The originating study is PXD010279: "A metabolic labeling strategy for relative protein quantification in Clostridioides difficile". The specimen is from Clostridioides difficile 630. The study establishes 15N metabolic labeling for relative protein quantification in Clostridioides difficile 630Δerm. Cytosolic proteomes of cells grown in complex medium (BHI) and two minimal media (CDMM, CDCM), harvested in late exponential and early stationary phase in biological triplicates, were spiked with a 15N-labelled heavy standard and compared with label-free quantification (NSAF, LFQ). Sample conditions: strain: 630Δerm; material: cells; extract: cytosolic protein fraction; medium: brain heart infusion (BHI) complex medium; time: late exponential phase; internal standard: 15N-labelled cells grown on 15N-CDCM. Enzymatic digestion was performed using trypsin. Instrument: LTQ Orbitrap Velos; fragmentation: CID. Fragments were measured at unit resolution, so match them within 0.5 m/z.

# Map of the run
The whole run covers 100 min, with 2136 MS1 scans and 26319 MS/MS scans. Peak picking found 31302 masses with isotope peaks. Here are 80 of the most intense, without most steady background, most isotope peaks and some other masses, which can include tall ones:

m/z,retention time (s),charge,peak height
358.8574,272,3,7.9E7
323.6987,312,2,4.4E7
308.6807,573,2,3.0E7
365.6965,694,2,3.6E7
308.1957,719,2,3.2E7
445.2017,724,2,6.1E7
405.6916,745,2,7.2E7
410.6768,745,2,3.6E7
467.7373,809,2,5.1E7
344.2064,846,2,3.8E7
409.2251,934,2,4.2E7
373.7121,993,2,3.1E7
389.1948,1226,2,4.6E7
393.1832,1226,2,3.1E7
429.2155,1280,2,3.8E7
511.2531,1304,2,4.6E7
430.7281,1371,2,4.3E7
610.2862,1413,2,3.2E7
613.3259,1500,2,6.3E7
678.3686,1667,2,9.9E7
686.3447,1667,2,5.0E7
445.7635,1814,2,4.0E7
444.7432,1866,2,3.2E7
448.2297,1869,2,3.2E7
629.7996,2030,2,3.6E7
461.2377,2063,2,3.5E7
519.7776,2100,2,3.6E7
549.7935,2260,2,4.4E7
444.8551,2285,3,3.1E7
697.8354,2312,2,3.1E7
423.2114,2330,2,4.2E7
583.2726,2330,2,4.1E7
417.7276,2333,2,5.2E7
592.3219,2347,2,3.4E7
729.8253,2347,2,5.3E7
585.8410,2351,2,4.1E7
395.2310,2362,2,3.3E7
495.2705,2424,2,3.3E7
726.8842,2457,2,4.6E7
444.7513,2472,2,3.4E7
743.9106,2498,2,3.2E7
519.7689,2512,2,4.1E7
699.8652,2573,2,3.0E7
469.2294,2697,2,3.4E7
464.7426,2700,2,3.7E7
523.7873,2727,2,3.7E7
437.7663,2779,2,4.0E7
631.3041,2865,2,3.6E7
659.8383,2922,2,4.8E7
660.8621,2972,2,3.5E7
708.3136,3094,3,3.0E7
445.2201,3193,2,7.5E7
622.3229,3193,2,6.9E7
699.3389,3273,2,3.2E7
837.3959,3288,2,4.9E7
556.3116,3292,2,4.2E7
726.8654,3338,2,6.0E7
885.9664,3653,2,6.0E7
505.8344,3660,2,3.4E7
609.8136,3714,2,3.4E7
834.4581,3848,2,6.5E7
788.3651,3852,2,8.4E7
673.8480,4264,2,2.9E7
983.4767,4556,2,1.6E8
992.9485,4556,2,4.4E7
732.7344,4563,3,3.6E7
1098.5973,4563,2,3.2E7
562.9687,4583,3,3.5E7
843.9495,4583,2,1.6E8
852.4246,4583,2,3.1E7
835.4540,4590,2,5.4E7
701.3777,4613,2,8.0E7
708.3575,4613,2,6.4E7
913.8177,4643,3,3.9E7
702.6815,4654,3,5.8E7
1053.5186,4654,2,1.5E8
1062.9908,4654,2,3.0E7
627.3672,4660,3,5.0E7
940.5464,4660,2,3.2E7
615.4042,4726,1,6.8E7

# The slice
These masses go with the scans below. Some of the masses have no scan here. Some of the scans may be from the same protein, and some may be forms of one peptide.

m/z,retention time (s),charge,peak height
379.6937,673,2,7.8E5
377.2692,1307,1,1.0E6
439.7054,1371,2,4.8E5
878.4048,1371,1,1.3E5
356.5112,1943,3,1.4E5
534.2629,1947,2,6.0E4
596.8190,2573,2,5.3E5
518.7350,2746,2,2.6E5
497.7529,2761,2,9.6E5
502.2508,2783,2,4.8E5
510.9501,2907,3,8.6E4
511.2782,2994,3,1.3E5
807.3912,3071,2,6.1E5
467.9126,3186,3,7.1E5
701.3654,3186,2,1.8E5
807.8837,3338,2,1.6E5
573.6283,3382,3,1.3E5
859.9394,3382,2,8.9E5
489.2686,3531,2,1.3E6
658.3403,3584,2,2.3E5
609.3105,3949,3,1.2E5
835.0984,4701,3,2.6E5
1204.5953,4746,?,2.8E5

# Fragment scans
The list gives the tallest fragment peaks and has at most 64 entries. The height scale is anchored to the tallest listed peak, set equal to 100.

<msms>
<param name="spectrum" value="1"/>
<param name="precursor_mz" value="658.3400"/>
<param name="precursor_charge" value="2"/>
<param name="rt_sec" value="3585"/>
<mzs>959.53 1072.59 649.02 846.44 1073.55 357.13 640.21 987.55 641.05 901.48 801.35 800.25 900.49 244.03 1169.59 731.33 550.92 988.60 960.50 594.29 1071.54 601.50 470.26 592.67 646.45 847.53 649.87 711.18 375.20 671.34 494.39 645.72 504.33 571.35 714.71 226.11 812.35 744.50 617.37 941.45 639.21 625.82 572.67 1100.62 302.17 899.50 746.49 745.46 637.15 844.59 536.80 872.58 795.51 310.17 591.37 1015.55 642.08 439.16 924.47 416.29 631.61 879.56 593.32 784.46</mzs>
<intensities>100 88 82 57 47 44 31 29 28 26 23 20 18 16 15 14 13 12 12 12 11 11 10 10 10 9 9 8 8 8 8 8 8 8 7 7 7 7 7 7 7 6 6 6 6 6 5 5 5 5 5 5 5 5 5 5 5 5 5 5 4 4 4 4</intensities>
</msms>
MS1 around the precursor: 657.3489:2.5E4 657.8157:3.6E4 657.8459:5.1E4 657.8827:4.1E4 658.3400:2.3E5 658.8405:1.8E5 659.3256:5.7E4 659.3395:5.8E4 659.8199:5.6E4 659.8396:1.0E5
Annotated peaks: 959.53 = y8; 1072.59 = y9; 649.02 = prec-H2O^2; 846.44 = y7; 1073.55 = y9 M+1; 357.13 = b3; 244.03 = b2; 1169.59 = b10; 731.33 = y6; 960.50 = y8 M+1; 601.50 = y10^2; 470.26 = b4; 847.53 = y7 M+1; 375.20 = y3; 671.34 = a6; 504.33 = y4; 226.11 = b2-H2O; 812.35 = b7; 617.37 = y5; 536.80 = y9^2; 795.51 = b7-NH3; 924.47 = b8-NH3; 784.46 = a7
Best hit: NEIIDNIEDIK
Estimated confidence: very strong

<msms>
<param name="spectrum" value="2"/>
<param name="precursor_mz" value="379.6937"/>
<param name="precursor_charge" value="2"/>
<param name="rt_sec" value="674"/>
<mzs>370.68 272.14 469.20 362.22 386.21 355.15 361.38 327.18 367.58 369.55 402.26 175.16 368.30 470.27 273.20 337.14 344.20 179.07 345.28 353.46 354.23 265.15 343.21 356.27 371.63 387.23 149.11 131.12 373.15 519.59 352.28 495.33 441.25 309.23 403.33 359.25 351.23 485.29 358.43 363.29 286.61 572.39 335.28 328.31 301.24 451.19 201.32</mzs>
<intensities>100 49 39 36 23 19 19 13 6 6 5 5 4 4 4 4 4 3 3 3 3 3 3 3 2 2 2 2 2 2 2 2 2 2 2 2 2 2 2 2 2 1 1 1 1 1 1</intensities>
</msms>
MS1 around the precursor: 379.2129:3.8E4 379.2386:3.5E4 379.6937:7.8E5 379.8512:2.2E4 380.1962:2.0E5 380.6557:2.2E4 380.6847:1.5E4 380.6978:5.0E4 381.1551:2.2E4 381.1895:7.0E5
Annotated peaks: 370.68 = prec-H2O^2; 272.14 = y2; 469.20 = b5-H2O; 386.21 = y3; 355.15 = b4-H2O; 175.16 = y1; 368.30 = y3-H2O; 356.27 = b4-H2O M+1; 387.23 = y3 M+1; 373.15 = b4
Best hit: EGSVNPR
Estimated confidence: very strong

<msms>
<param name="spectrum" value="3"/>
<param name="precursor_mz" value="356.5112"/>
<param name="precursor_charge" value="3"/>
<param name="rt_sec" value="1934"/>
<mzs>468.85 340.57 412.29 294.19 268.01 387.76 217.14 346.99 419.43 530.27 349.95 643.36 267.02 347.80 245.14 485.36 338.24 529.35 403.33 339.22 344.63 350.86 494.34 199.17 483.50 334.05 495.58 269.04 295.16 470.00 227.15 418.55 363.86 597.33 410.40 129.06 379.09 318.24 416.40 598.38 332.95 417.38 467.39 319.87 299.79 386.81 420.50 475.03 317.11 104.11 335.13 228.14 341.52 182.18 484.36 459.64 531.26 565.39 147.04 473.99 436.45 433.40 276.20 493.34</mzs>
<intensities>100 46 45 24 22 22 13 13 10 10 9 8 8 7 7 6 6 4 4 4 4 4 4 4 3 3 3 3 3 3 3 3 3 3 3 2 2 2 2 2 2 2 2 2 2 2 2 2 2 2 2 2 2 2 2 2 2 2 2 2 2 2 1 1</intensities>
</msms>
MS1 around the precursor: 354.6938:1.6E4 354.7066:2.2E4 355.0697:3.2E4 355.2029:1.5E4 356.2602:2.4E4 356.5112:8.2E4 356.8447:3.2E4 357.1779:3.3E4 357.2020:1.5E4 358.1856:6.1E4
Annotated peaks: 468.85 = y7^2; 412.29 = y6^2; 294.19 = y2; 387.76 = b6^2; 217.14 = a2; 530.27 = b4; 245.14 = b2; 227.15 = b2-H2O; 531.26 = b4 M+1
Best hit: MLEREDFK
Estimated confidence: very strong

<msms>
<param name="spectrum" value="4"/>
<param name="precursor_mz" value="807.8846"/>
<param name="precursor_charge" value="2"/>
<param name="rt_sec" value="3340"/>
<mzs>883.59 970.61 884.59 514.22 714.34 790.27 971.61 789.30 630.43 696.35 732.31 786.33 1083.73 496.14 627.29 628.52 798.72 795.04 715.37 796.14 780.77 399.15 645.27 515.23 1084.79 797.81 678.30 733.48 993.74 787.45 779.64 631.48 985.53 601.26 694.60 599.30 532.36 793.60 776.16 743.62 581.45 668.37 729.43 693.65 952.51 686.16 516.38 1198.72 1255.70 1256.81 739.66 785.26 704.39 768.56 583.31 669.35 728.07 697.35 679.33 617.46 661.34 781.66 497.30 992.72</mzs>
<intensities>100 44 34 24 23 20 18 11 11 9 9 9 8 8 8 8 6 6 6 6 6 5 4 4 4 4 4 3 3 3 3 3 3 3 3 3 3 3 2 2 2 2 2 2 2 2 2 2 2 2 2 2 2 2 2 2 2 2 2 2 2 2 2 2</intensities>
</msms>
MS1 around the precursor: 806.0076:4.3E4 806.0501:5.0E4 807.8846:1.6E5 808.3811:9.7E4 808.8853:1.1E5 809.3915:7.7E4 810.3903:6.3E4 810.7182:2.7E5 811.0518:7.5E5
Annotated peaks: 883.59 = y8; 970.61 = y9; 884.59 = y8 M+1; 514.22 = b5-H2O; 714.34 = b7-H2O; 971.61 = y9 M+1; 630.43 = y5; 732.31 = b7; 786.33 = y7; 1083.73 = y10; 627.29 = b6-H2O; 399.15 = b4-H2O; 645.27 = b6; 1084.79 = y10 M+1; 733.48 = b7 M+1; 787.45 = y7 M+1; 631.48 = y5 M+1; 985.53 = b10; 532.36 = b5; 743.62 = y14^2; 729.43 = y6; 952.51 = y9-H2O; 516.38 = y4
Best hit: EN(deam)GDDLSPGVNELVR
Estimated confidence: strong

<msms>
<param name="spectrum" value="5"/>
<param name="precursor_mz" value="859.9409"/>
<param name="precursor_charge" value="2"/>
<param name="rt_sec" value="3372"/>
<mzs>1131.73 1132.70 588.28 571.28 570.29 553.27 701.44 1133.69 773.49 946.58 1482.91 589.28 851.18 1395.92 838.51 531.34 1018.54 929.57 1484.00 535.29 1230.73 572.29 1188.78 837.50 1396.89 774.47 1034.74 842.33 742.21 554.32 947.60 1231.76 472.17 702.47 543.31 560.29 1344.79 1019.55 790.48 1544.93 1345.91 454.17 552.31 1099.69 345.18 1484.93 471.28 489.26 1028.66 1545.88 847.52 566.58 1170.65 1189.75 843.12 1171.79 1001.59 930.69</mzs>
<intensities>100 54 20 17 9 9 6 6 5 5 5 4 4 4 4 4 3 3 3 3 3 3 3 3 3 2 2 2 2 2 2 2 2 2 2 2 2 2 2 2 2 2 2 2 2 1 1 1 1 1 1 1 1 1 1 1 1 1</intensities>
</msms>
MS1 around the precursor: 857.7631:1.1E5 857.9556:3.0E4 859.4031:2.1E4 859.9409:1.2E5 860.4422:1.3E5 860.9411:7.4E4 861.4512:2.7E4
Annotated peaks: 1131.73 = y11; 1132.70 = y11 M+1; 588.28 = b6; 571.28 = b6-NH3; 570.29 = b6-H2O; 701.44 = y7; 589.28 = b6 M+1; 851.18 = prec-H2O^2; 838.51 = b9-NH3; 531.34 = y5; 1018.54 = b10; 1230.73 = y12; 572.29 = b6-NH3 M+1; 1188.78 = b12; 837.50 = b9-H2O; 1034.74 = y10; 1231.76 = y12 M+1; 472.17 = b5-NH3; 702.47 = y7 M+1; 1019.55 = b10 M+1; 1170.65 = b12-H2O; 1189.75 = b12 M+1
Best hit: SGTENVPGIYGLGEAVR
Estimated confidence: very strong

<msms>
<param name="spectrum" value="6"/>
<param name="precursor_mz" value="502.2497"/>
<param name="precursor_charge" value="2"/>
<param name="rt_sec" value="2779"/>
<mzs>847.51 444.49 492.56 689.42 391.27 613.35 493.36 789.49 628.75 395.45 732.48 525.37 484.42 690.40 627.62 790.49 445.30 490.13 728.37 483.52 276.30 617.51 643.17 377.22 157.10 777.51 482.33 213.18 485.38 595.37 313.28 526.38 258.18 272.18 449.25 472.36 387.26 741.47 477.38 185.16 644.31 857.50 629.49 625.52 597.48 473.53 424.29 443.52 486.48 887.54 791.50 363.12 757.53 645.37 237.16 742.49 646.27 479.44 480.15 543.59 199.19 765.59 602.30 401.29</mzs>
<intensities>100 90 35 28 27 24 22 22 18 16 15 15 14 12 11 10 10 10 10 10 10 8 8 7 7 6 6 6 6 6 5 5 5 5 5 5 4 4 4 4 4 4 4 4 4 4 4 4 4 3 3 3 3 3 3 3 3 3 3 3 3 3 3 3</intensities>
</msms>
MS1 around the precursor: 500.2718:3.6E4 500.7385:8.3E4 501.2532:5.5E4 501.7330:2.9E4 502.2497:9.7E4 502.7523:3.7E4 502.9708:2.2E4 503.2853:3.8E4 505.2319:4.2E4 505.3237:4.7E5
Annotated peaks: 847.51 = y7; 391.27 = y3; 613.35 = b6; 732.48 = y6; 728.37 = b7; 276.30 = y2; 617.51 = y5; 157.10 = b2; 482.33 = b5-H2O; 595.37 = b6-H2O; 258.18 = y2-H2O; 272.18 = b3; 387.26 = b4; 857.50 = b8
Best hit: GVDDLIDEK
Estimated confidence: very strong

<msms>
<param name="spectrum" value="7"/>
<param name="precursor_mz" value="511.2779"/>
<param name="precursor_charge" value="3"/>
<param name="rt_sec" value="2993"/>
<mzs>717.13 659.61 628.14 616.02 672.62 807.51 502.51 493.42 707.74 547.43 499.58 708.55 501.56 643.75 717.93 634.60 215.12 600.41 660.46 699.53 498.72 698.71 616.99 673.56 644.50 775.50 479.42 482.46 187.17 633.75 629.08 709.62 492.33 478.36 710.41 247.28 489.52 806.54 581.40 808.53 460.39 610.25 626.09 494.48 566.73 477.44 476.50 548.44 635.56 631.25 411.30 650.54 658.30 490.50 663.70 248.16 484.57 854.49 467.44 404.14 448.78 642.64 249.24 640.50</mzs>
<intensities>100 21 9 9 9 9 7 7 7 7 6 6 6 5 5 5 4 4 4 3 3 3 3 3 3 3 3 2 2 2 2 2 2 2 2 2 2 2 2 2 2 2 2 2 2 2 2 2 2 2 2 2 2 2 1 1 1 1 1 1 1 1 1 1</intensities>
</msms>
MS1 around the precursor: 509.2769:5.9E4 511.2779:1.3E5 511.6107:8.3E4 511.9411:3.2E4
Annotated peaks: 717.13 = y13^2; 659.61 = y12^2; 628.14 = b6; 502.51 = y9^2; 547.43 = y5; 215.12 = b2; 775.50 = y7; 187.17 = a2; 629.08 = b6 M+1; 548.44 = y5 M+1
Best hit: VN(deam)GEKVEDLSTIVK
Estimated confidence: strong

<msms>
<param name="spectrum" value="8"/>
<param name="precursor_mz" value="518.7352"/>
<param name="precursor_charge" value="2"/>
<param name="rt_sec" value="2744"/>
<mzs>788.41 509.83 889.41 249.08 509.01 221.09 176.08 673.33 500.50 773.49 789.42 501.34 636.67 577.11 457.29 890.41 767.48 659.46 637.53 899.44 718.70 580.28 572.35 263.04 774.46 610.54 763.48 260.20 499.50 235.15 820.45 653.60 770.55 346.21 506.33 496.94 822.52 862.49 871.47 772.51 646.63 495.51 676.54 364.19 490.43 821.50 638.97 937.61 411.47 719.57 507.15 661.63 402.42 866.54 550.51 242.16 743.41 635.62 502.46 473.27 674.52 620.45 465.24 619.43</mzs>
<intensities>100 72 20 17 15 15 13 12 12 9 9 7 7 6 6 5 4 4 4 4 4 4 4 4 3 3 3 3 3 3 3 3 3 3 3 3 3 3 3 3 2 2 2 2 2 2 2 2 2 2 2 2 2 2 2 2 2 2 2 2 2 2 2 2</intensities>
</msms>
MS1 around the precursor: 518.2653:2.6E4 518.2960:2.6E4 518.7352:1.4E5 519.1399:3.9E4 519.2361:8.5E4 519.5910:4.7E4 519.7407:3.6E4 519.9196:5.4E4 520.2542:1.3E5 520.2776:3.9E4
Annotated peaks: 788.41 = y6; 509.83 = prec-H2O^2; 889.41 = y7; 249.08 = b2; 221.09 = a2; 673.33 = y5; 789.42 = y6 M+1; 457.29 = y3; 890.41 = b7; 580.28 = b5; 572.35 = y4; 346.21 = b3-H2O; 871.47 = y7-H2O; 364.19 = b3; 743.41 = b6; 674.52 = y5 M+1; 465.24 = b4
Best hit: FTDTDYFK
Estimated confidence: very strong

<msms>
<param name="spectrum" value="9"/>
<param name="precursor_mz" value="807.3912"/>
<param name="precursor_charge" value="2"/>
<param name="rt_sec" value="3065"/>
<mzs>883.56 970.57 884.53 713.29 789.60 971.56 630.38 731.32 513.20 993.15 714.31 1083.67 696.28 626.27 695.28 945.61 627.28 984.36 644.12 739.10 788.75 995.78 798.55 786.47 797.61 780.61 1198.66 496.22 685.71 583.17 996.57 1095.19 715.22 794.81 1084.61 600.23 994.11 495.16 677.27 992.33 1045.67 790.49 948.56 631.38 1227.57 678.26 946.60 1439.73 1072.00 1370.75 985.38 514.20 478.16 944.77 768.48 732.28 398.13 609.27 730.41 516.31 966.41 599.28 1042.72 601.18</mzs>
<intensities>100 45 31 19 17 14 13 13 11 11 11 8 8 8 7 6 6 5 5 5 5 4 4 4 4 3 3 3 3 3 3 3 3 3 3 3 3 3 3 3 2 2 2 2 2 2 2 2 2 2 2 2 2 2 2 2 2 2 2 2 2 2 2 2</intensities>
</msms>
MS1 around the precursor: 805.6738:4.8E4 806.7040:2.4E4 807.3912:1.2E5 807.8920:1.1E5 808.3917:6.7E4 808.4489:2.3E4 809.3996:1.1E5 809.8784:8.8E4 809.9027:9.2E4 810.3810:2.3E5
Compared with scan 4, the neutral mass is about 0.99 Da lighter. Recurring here: that scan's y4, y5, y7, y8, y9 and y10.
Annotated peaks: 883.56 = y8; 970.57 = y9; 884.53 = y8 M+1; 713.29 = b7-H2O; 971.56 = y9 M+1; 630.38 = y5; 731.32 = b7; 513.20 = b5-H2O; 1083.67 = y10; 626.27 = b6-H2O; 984.36 = b10; 798.55 = prec-H2O^2; 786.47 = y7; 1198.66 = y11; 1084.61 = y10 M+1; 631.38 = y5 M+1; 1227.57 = b12; 1439.73 = b14; 1370.75 = y13; 985.38 = b10 M+1; 768.48 = y7-H2O; 732.28 = b7 M+1; 398.13 = b4-H2O; 516.31 = y4; 966.41 = b10-H2O
Best hit: ENGDDLSPGVNELVR
Estimated confidence: very strong

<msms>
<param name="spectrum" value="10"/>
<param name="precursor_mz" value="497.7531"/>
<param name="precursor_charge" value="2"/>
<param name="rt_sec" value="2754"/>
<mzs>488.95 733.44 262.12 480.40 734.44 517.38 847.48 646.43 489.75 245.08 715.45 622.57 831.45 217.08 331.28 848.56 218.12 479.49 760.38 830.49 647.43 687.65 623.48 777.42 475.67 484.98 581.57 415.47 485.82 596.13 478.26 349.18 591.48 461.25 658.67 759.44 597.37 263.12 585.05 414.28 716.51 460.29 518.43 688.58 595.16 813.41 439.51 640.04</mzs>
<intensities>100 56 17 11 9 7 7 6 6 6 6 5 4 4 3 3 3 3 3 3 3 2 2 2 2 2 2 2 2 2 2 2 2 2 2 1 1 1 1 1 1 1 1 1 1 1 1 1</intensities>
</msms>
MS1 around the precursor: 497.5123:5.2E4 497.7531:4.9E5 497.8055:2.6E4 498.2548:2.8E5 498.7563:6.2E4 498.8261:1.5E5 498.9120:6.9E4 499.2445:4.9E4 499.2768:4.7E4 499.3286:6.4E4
Annotated peaks: 488.95 = prec-H2O^2; 733.44 = y6; 262.12 = b2; 734.44 = y6 M+1; 517.38 = y4; 847.48 = y7; 646.43 = y5; 245.08 = b2-NH3; 715.45 = y6-H2O; 831.45 = b7-NH3; 760.38 = b6-NH3; 777.42 = b6; 518.43 = y4 M+1
Best hit: FNSEWLAK
Estimated confidence: very strong

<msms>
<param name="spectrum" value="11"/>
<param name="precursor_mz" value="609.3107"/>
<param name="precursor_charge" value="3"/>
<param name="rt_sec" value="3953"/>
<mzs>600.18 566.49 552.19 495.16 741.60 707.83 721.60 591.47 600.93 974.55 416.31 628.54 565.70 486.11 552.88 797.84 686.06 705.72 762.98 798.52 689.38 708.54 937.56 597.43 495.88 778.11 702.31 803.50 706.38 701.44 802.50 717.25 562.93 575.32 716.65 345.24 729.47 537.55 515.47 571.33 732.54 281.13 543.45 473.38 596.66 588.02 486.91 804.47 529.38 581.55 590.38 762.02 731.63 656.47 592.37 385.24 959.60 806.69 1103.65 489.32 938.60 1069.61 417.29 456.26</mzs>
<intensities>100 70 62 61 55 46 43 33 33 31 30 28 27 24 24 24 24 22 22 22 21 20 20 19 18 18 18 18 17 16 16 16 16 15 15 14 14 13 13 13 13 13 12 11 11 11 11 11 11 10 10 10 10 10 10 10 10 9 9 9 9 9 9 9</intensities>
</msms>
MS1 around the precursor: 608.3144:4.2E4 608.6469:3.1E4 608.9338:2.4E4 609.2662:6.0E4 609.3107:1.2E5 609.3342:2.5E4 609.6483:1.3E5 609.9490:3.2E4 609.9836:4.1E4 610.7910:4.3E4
Annotated peaks: 600.18 = y12^2; 741.60 = b16^2; 721.60 = y15^2; 416.31 = y4; 628.54 = y13^2; 797.84 = b17^2; 686.06 = y14^2; 778.11 = y16^2; 701.44 = y7; 345.24 = y3; 515.47 = y5; 571.33 = b6; 732.54 = b16-H2O^2; 656.47 = b14^2; 385.24 = b4; 417.29 = y4 M+1; 456.26 = b5
Best hit: GDVIADGPATDLGEVALGR
Estimated confidence: strong

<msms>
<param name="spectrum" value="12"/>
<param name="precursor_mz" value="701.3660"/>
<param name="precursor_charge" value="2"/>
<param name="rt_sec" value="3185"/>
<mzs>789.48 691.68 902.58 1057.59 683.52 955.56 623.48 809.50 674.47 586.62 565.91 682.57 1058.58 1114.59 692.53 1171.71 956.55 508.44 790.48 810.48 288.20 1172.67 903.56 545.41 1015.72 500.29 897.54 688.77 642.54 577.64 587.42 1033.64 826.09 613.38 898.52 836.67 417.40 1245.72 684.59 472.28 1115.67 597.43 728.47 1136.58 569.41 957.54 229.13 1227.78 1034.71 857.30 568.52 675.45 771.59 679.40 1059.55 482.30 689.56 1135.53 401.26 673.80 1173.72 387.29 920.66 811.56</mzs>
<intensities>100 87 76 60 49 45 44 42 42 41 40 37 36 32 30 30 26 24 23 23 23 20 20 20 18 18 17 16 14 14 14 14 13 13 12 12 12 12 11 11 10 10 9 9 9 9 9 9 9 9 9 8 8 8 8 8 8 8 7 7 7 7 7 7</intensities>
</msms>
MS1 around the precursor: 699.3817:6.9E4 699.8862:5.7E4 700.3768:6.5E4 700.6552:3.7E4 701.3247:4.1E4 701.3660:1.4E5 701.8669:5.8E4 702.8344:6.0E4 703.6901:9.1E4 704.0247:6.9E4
Against scan 6, this peptide measures about 398.23 Da heavier. Shared peaks include scan 6's b4, b6, b7 and b8. Moved by the same mass: scan 6's y2 to 674.47 (y5 here), y3 to 789.48 (y6 here), y5 to 1015.72 (y8 here), y7 to 1245.72 (y10 here).
Annotated peaks: 789.48 = y6; 902.58 = y7; 623.48 = y10^2; 674.47 = y5; 565.91 = y9^2; 1114.59 = b10; 508.44 = y8^2; 790.48 = y6 M+1; 288.20 = y2; 903.56 = y7 M+1; 545.41 = y4; 1015.72 = y8; 500.29 = b5; 613.38 = b6; 417.40 = y3; 1245.72 = y10; 472.28 = a5; 1115.67 = b10 M+1; 728.47 = b7; 1227.78 = b11 or y10-H2O; 857.30 = b8; 675.45 = y5 M+1; 482.30 = b5-H2O; 387.29 = b4
Best hit: GVDDLIDEKELR
Estimated confidence: very strong

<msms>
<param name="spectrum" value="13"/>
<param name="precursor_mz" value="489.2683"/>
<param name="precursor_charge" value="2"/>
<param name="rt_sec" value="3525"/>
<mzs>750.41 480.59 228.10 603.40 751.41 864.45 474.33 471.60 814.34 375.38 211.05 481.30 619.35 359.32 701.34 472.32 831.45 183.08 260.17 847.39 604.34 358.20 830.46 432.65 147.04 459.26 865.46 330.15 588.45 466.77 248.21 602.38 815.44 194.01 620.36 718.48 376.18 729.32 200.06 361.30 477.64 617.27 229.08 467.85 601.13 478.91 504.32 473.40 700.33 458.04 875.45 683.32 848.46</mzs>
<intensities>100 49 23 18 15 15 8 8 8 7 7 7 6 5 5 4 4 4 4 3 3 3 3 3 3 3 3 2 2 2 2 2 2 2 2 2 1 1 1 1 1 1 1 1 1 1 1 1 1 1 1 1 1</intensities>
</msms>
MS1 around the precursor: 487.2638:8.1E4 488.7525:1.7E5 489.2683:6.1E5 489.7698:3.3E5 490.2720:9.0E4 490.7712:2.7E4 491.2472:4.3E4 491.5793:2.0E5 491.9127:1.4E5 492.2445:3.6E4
Annotated peaks: 750.41 = y6; 480.59 = prec-H2O^2; 228.10 = b2; 603.40 = y5; 751.41 = y6 M+1; 864.45 = y7; 474.33 = y4; 814.34 = b7-NH3; 211.05 = b2-NH3; 619.35 = b5; 359.32 = y3; 701.34 = b6-NH3; 831.45 = b7; 260.17 = y2; 847.39 = y7-NH3; 604.34 = y5 M+1; 358.20 = b3-NH3; 432.65 = y7^2; 147.04 = y1; 865.46 = y7 M+1; 815.44 = b7-NH3 M+1; 620.36 = b5 M+1; 848.46 = y7-NH3 M+1
Best hit: LNFEDVIK
Estimated confidence: very strong

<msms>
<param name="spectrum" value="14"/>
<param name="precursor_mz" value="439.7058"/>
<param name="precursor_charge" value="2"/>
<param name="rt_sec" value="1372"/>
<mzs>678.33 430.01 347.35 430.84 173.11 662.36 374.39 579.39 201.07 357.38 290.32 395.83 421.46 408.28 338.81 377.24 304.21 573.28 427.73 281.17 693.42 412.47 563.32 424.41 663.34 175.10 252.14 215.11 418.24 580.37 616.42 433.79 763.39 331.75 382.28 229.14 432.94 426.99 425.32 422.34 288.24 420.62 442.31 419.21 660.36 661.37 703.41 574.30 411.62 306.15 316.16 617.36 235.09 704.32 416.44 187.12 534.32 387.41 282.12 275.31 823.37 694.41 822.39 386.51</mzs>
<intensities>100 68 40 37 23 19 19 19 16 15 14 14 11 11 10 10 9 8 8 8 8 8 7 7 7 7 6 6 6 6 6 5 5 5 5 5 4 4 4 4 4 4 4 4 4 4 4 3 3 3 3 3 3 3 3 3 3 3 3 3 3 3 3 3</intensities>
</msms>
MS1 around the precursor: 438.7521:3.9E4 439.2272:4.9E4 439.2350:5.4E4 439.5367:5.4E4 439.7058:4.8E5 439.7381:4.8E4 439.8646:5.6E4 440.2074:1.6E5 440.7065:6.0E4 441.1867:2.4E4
Annotated peaks: 678.33 = y5; 173.11 = a2; 201.07 = b2; 573.28 = b5; 563.32 = y4; 175.10 = y1; 660.36 = y5-H2O; 574.30 = b5 M+1; 306.15 = y2; 316.16 = b3
Best hit: SIDEQMR
Estimated confidence: very strong

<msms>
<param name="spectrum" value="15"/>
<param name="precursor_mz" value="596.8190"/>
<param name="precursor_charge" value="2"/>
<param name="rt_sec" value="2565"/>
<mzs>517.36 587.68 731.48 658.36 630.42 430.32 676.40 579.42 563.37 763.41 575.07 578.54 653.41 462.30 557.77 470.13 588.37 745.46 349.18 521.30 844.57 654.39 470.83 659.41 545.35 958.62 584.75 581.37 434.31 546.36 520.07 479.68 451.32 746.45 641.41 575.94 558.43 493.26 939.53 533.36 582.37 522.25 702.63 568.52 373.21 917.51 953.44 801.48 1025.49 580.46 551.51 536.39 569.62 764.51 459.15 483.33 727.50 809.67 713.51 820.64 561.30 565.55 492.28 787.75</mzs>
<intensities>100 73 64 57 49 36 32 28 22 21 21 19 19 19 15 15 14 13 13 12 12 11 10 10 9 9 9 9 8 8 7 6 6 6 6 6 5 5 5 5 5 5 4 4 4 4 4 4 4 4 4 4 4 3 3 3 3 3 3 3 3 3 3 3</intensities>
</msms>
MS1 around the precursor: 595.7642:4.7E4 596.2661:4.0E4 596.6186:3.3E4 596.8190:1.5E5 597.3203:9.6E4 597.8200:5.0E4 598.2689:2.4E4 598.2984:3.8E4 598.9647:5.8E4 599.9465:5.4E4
Annotated peaks: 517.36 = y5; 587.68 = prec-H2O^2; 731.48 = y7; 658.36 = b6-H2O; 630.42 = y6; 430.32 = y4; 676.40 = b6; 563.37 = b5; 763.41 = b7; 462.30 = b4; 745.46 = b7-H2O; 349.18 = b3; 844.57 = y8; 470.83 = y9-H2O^2; 545.35 = b5-H2O; 958.62 = y9; 434.31 = a4; 764.51 = b7 M+1; 713.51 = y7-H2O
Best hit: AYNLTISPTGR
Estimated confidence: very strong

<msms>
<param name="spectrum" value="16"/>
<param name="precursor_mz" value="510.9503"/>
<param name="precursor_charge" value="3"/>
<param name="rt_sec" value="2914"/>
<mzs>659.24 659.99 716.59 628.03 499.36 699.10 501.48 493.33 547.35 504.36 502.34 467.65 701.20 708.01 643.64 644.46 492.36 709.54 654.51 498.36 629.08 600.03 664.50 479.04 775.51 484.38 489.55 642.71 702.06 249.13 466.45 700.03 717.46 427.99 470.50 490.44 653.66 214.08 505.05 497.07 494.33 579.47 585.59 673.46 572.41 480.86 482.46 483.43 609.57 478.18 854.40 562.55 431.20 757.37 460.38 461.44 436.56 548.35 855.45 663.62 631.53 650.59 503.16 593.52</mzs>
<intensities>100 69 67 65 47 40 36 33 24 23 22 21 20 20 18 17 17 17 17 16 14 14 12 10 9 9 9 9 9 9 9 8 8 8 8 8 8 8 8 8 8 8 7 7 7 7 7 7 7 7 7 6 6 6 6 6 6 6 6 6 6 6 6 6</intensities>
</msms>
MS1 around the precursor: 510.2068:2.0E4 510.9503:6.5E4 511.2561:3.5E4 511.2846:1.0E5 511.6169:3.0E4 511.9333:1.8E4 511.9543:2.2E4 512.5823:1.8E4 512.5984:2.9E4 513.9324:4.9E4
Compared with scan 7, this peptide measures about 0.98 Da lighter. The peaks in common include scan 7's y5, y7 and y12^2.
Annotated peaks: 659.24 = y12^2; 716.59 = y13^2; 547.35 = y5; 643.64 = b12^2; 775.51 = y7; 214.08 = b2; 460.38 = y4; 548.35 = y5 M+1
Best hit: VNGEKVEDLSTIVK
Estimated confidence: very strong

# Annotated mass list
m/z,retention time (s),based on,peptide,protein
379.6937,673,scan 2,EGSVNPR,tyrS
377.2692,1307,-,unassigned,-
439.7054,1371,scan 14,SIDEQMR,tyrS
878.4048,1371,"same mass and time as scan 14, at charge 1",SIDEQMR,tyrS
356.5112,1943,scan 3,MLEREDFK,tyrS
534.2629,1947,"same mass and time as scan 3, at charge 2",MLEREDFK,tyrS
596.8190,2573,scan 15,AYNLTISPTGR,rho
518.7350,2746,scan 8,FTDTDYFK,Glycerophosphotransferase (Q183L4)
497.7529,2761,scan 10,FNSEWLAK,tyrS
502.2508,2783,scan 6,GVDDLIDEK,tyrS
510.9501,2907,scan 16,VNGEKVEDLSTIVK,tyrS
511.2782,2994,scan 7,VN(deam)GEKVEDLSTIVK,tyrS
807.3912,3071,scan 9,ENGDDLSPGVNELVR,rpoB
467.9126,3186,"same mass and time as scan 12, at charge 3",GVDDLIDEKELR,tyrS
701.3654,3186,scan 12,GVDDLIDEKELR,tyrS
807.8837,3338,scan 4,EN(deam)GDDLSPGVNELVR,rpoB
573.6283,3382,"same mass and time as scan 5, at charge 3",SGTENVPGIYGLGEAVR,iscS1
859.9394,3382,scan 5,SGTENVPGIYGLGEAVR,iscS1
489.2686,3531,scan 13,LNFEDVIK,tyrS
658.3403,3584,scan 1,NEIIDNIEDIK,iscS1
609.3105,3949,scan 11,GDVIADGPATDLGEVALGR,rpoB
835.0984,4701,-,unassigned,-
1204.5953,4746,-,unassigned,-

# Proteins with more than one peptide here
- Scans 1 and 5: 2 peptides of Cysteine desulfurase (iscS1, Q189U9). These scans cover residues 236-252 and 274-284 of its 383 residues.
- Scans 2, 3, 6, 7, 10, 12, 13, 14 and 16: 8 peptides of Tyrosine--tRNA ligase (tyrS, Q18C40). These scans cover residues 3-9, 14-25, 125-140, 150-157, 284-290 and 369-382 of its 402 residues.
- Scans 4, 9 and 11: 2 peptides of DNA-directed RNA polymerase subunit beta (rpoB, Q18CF1). These scans cover residues 752-770 and 909-923 of its 1238 residues.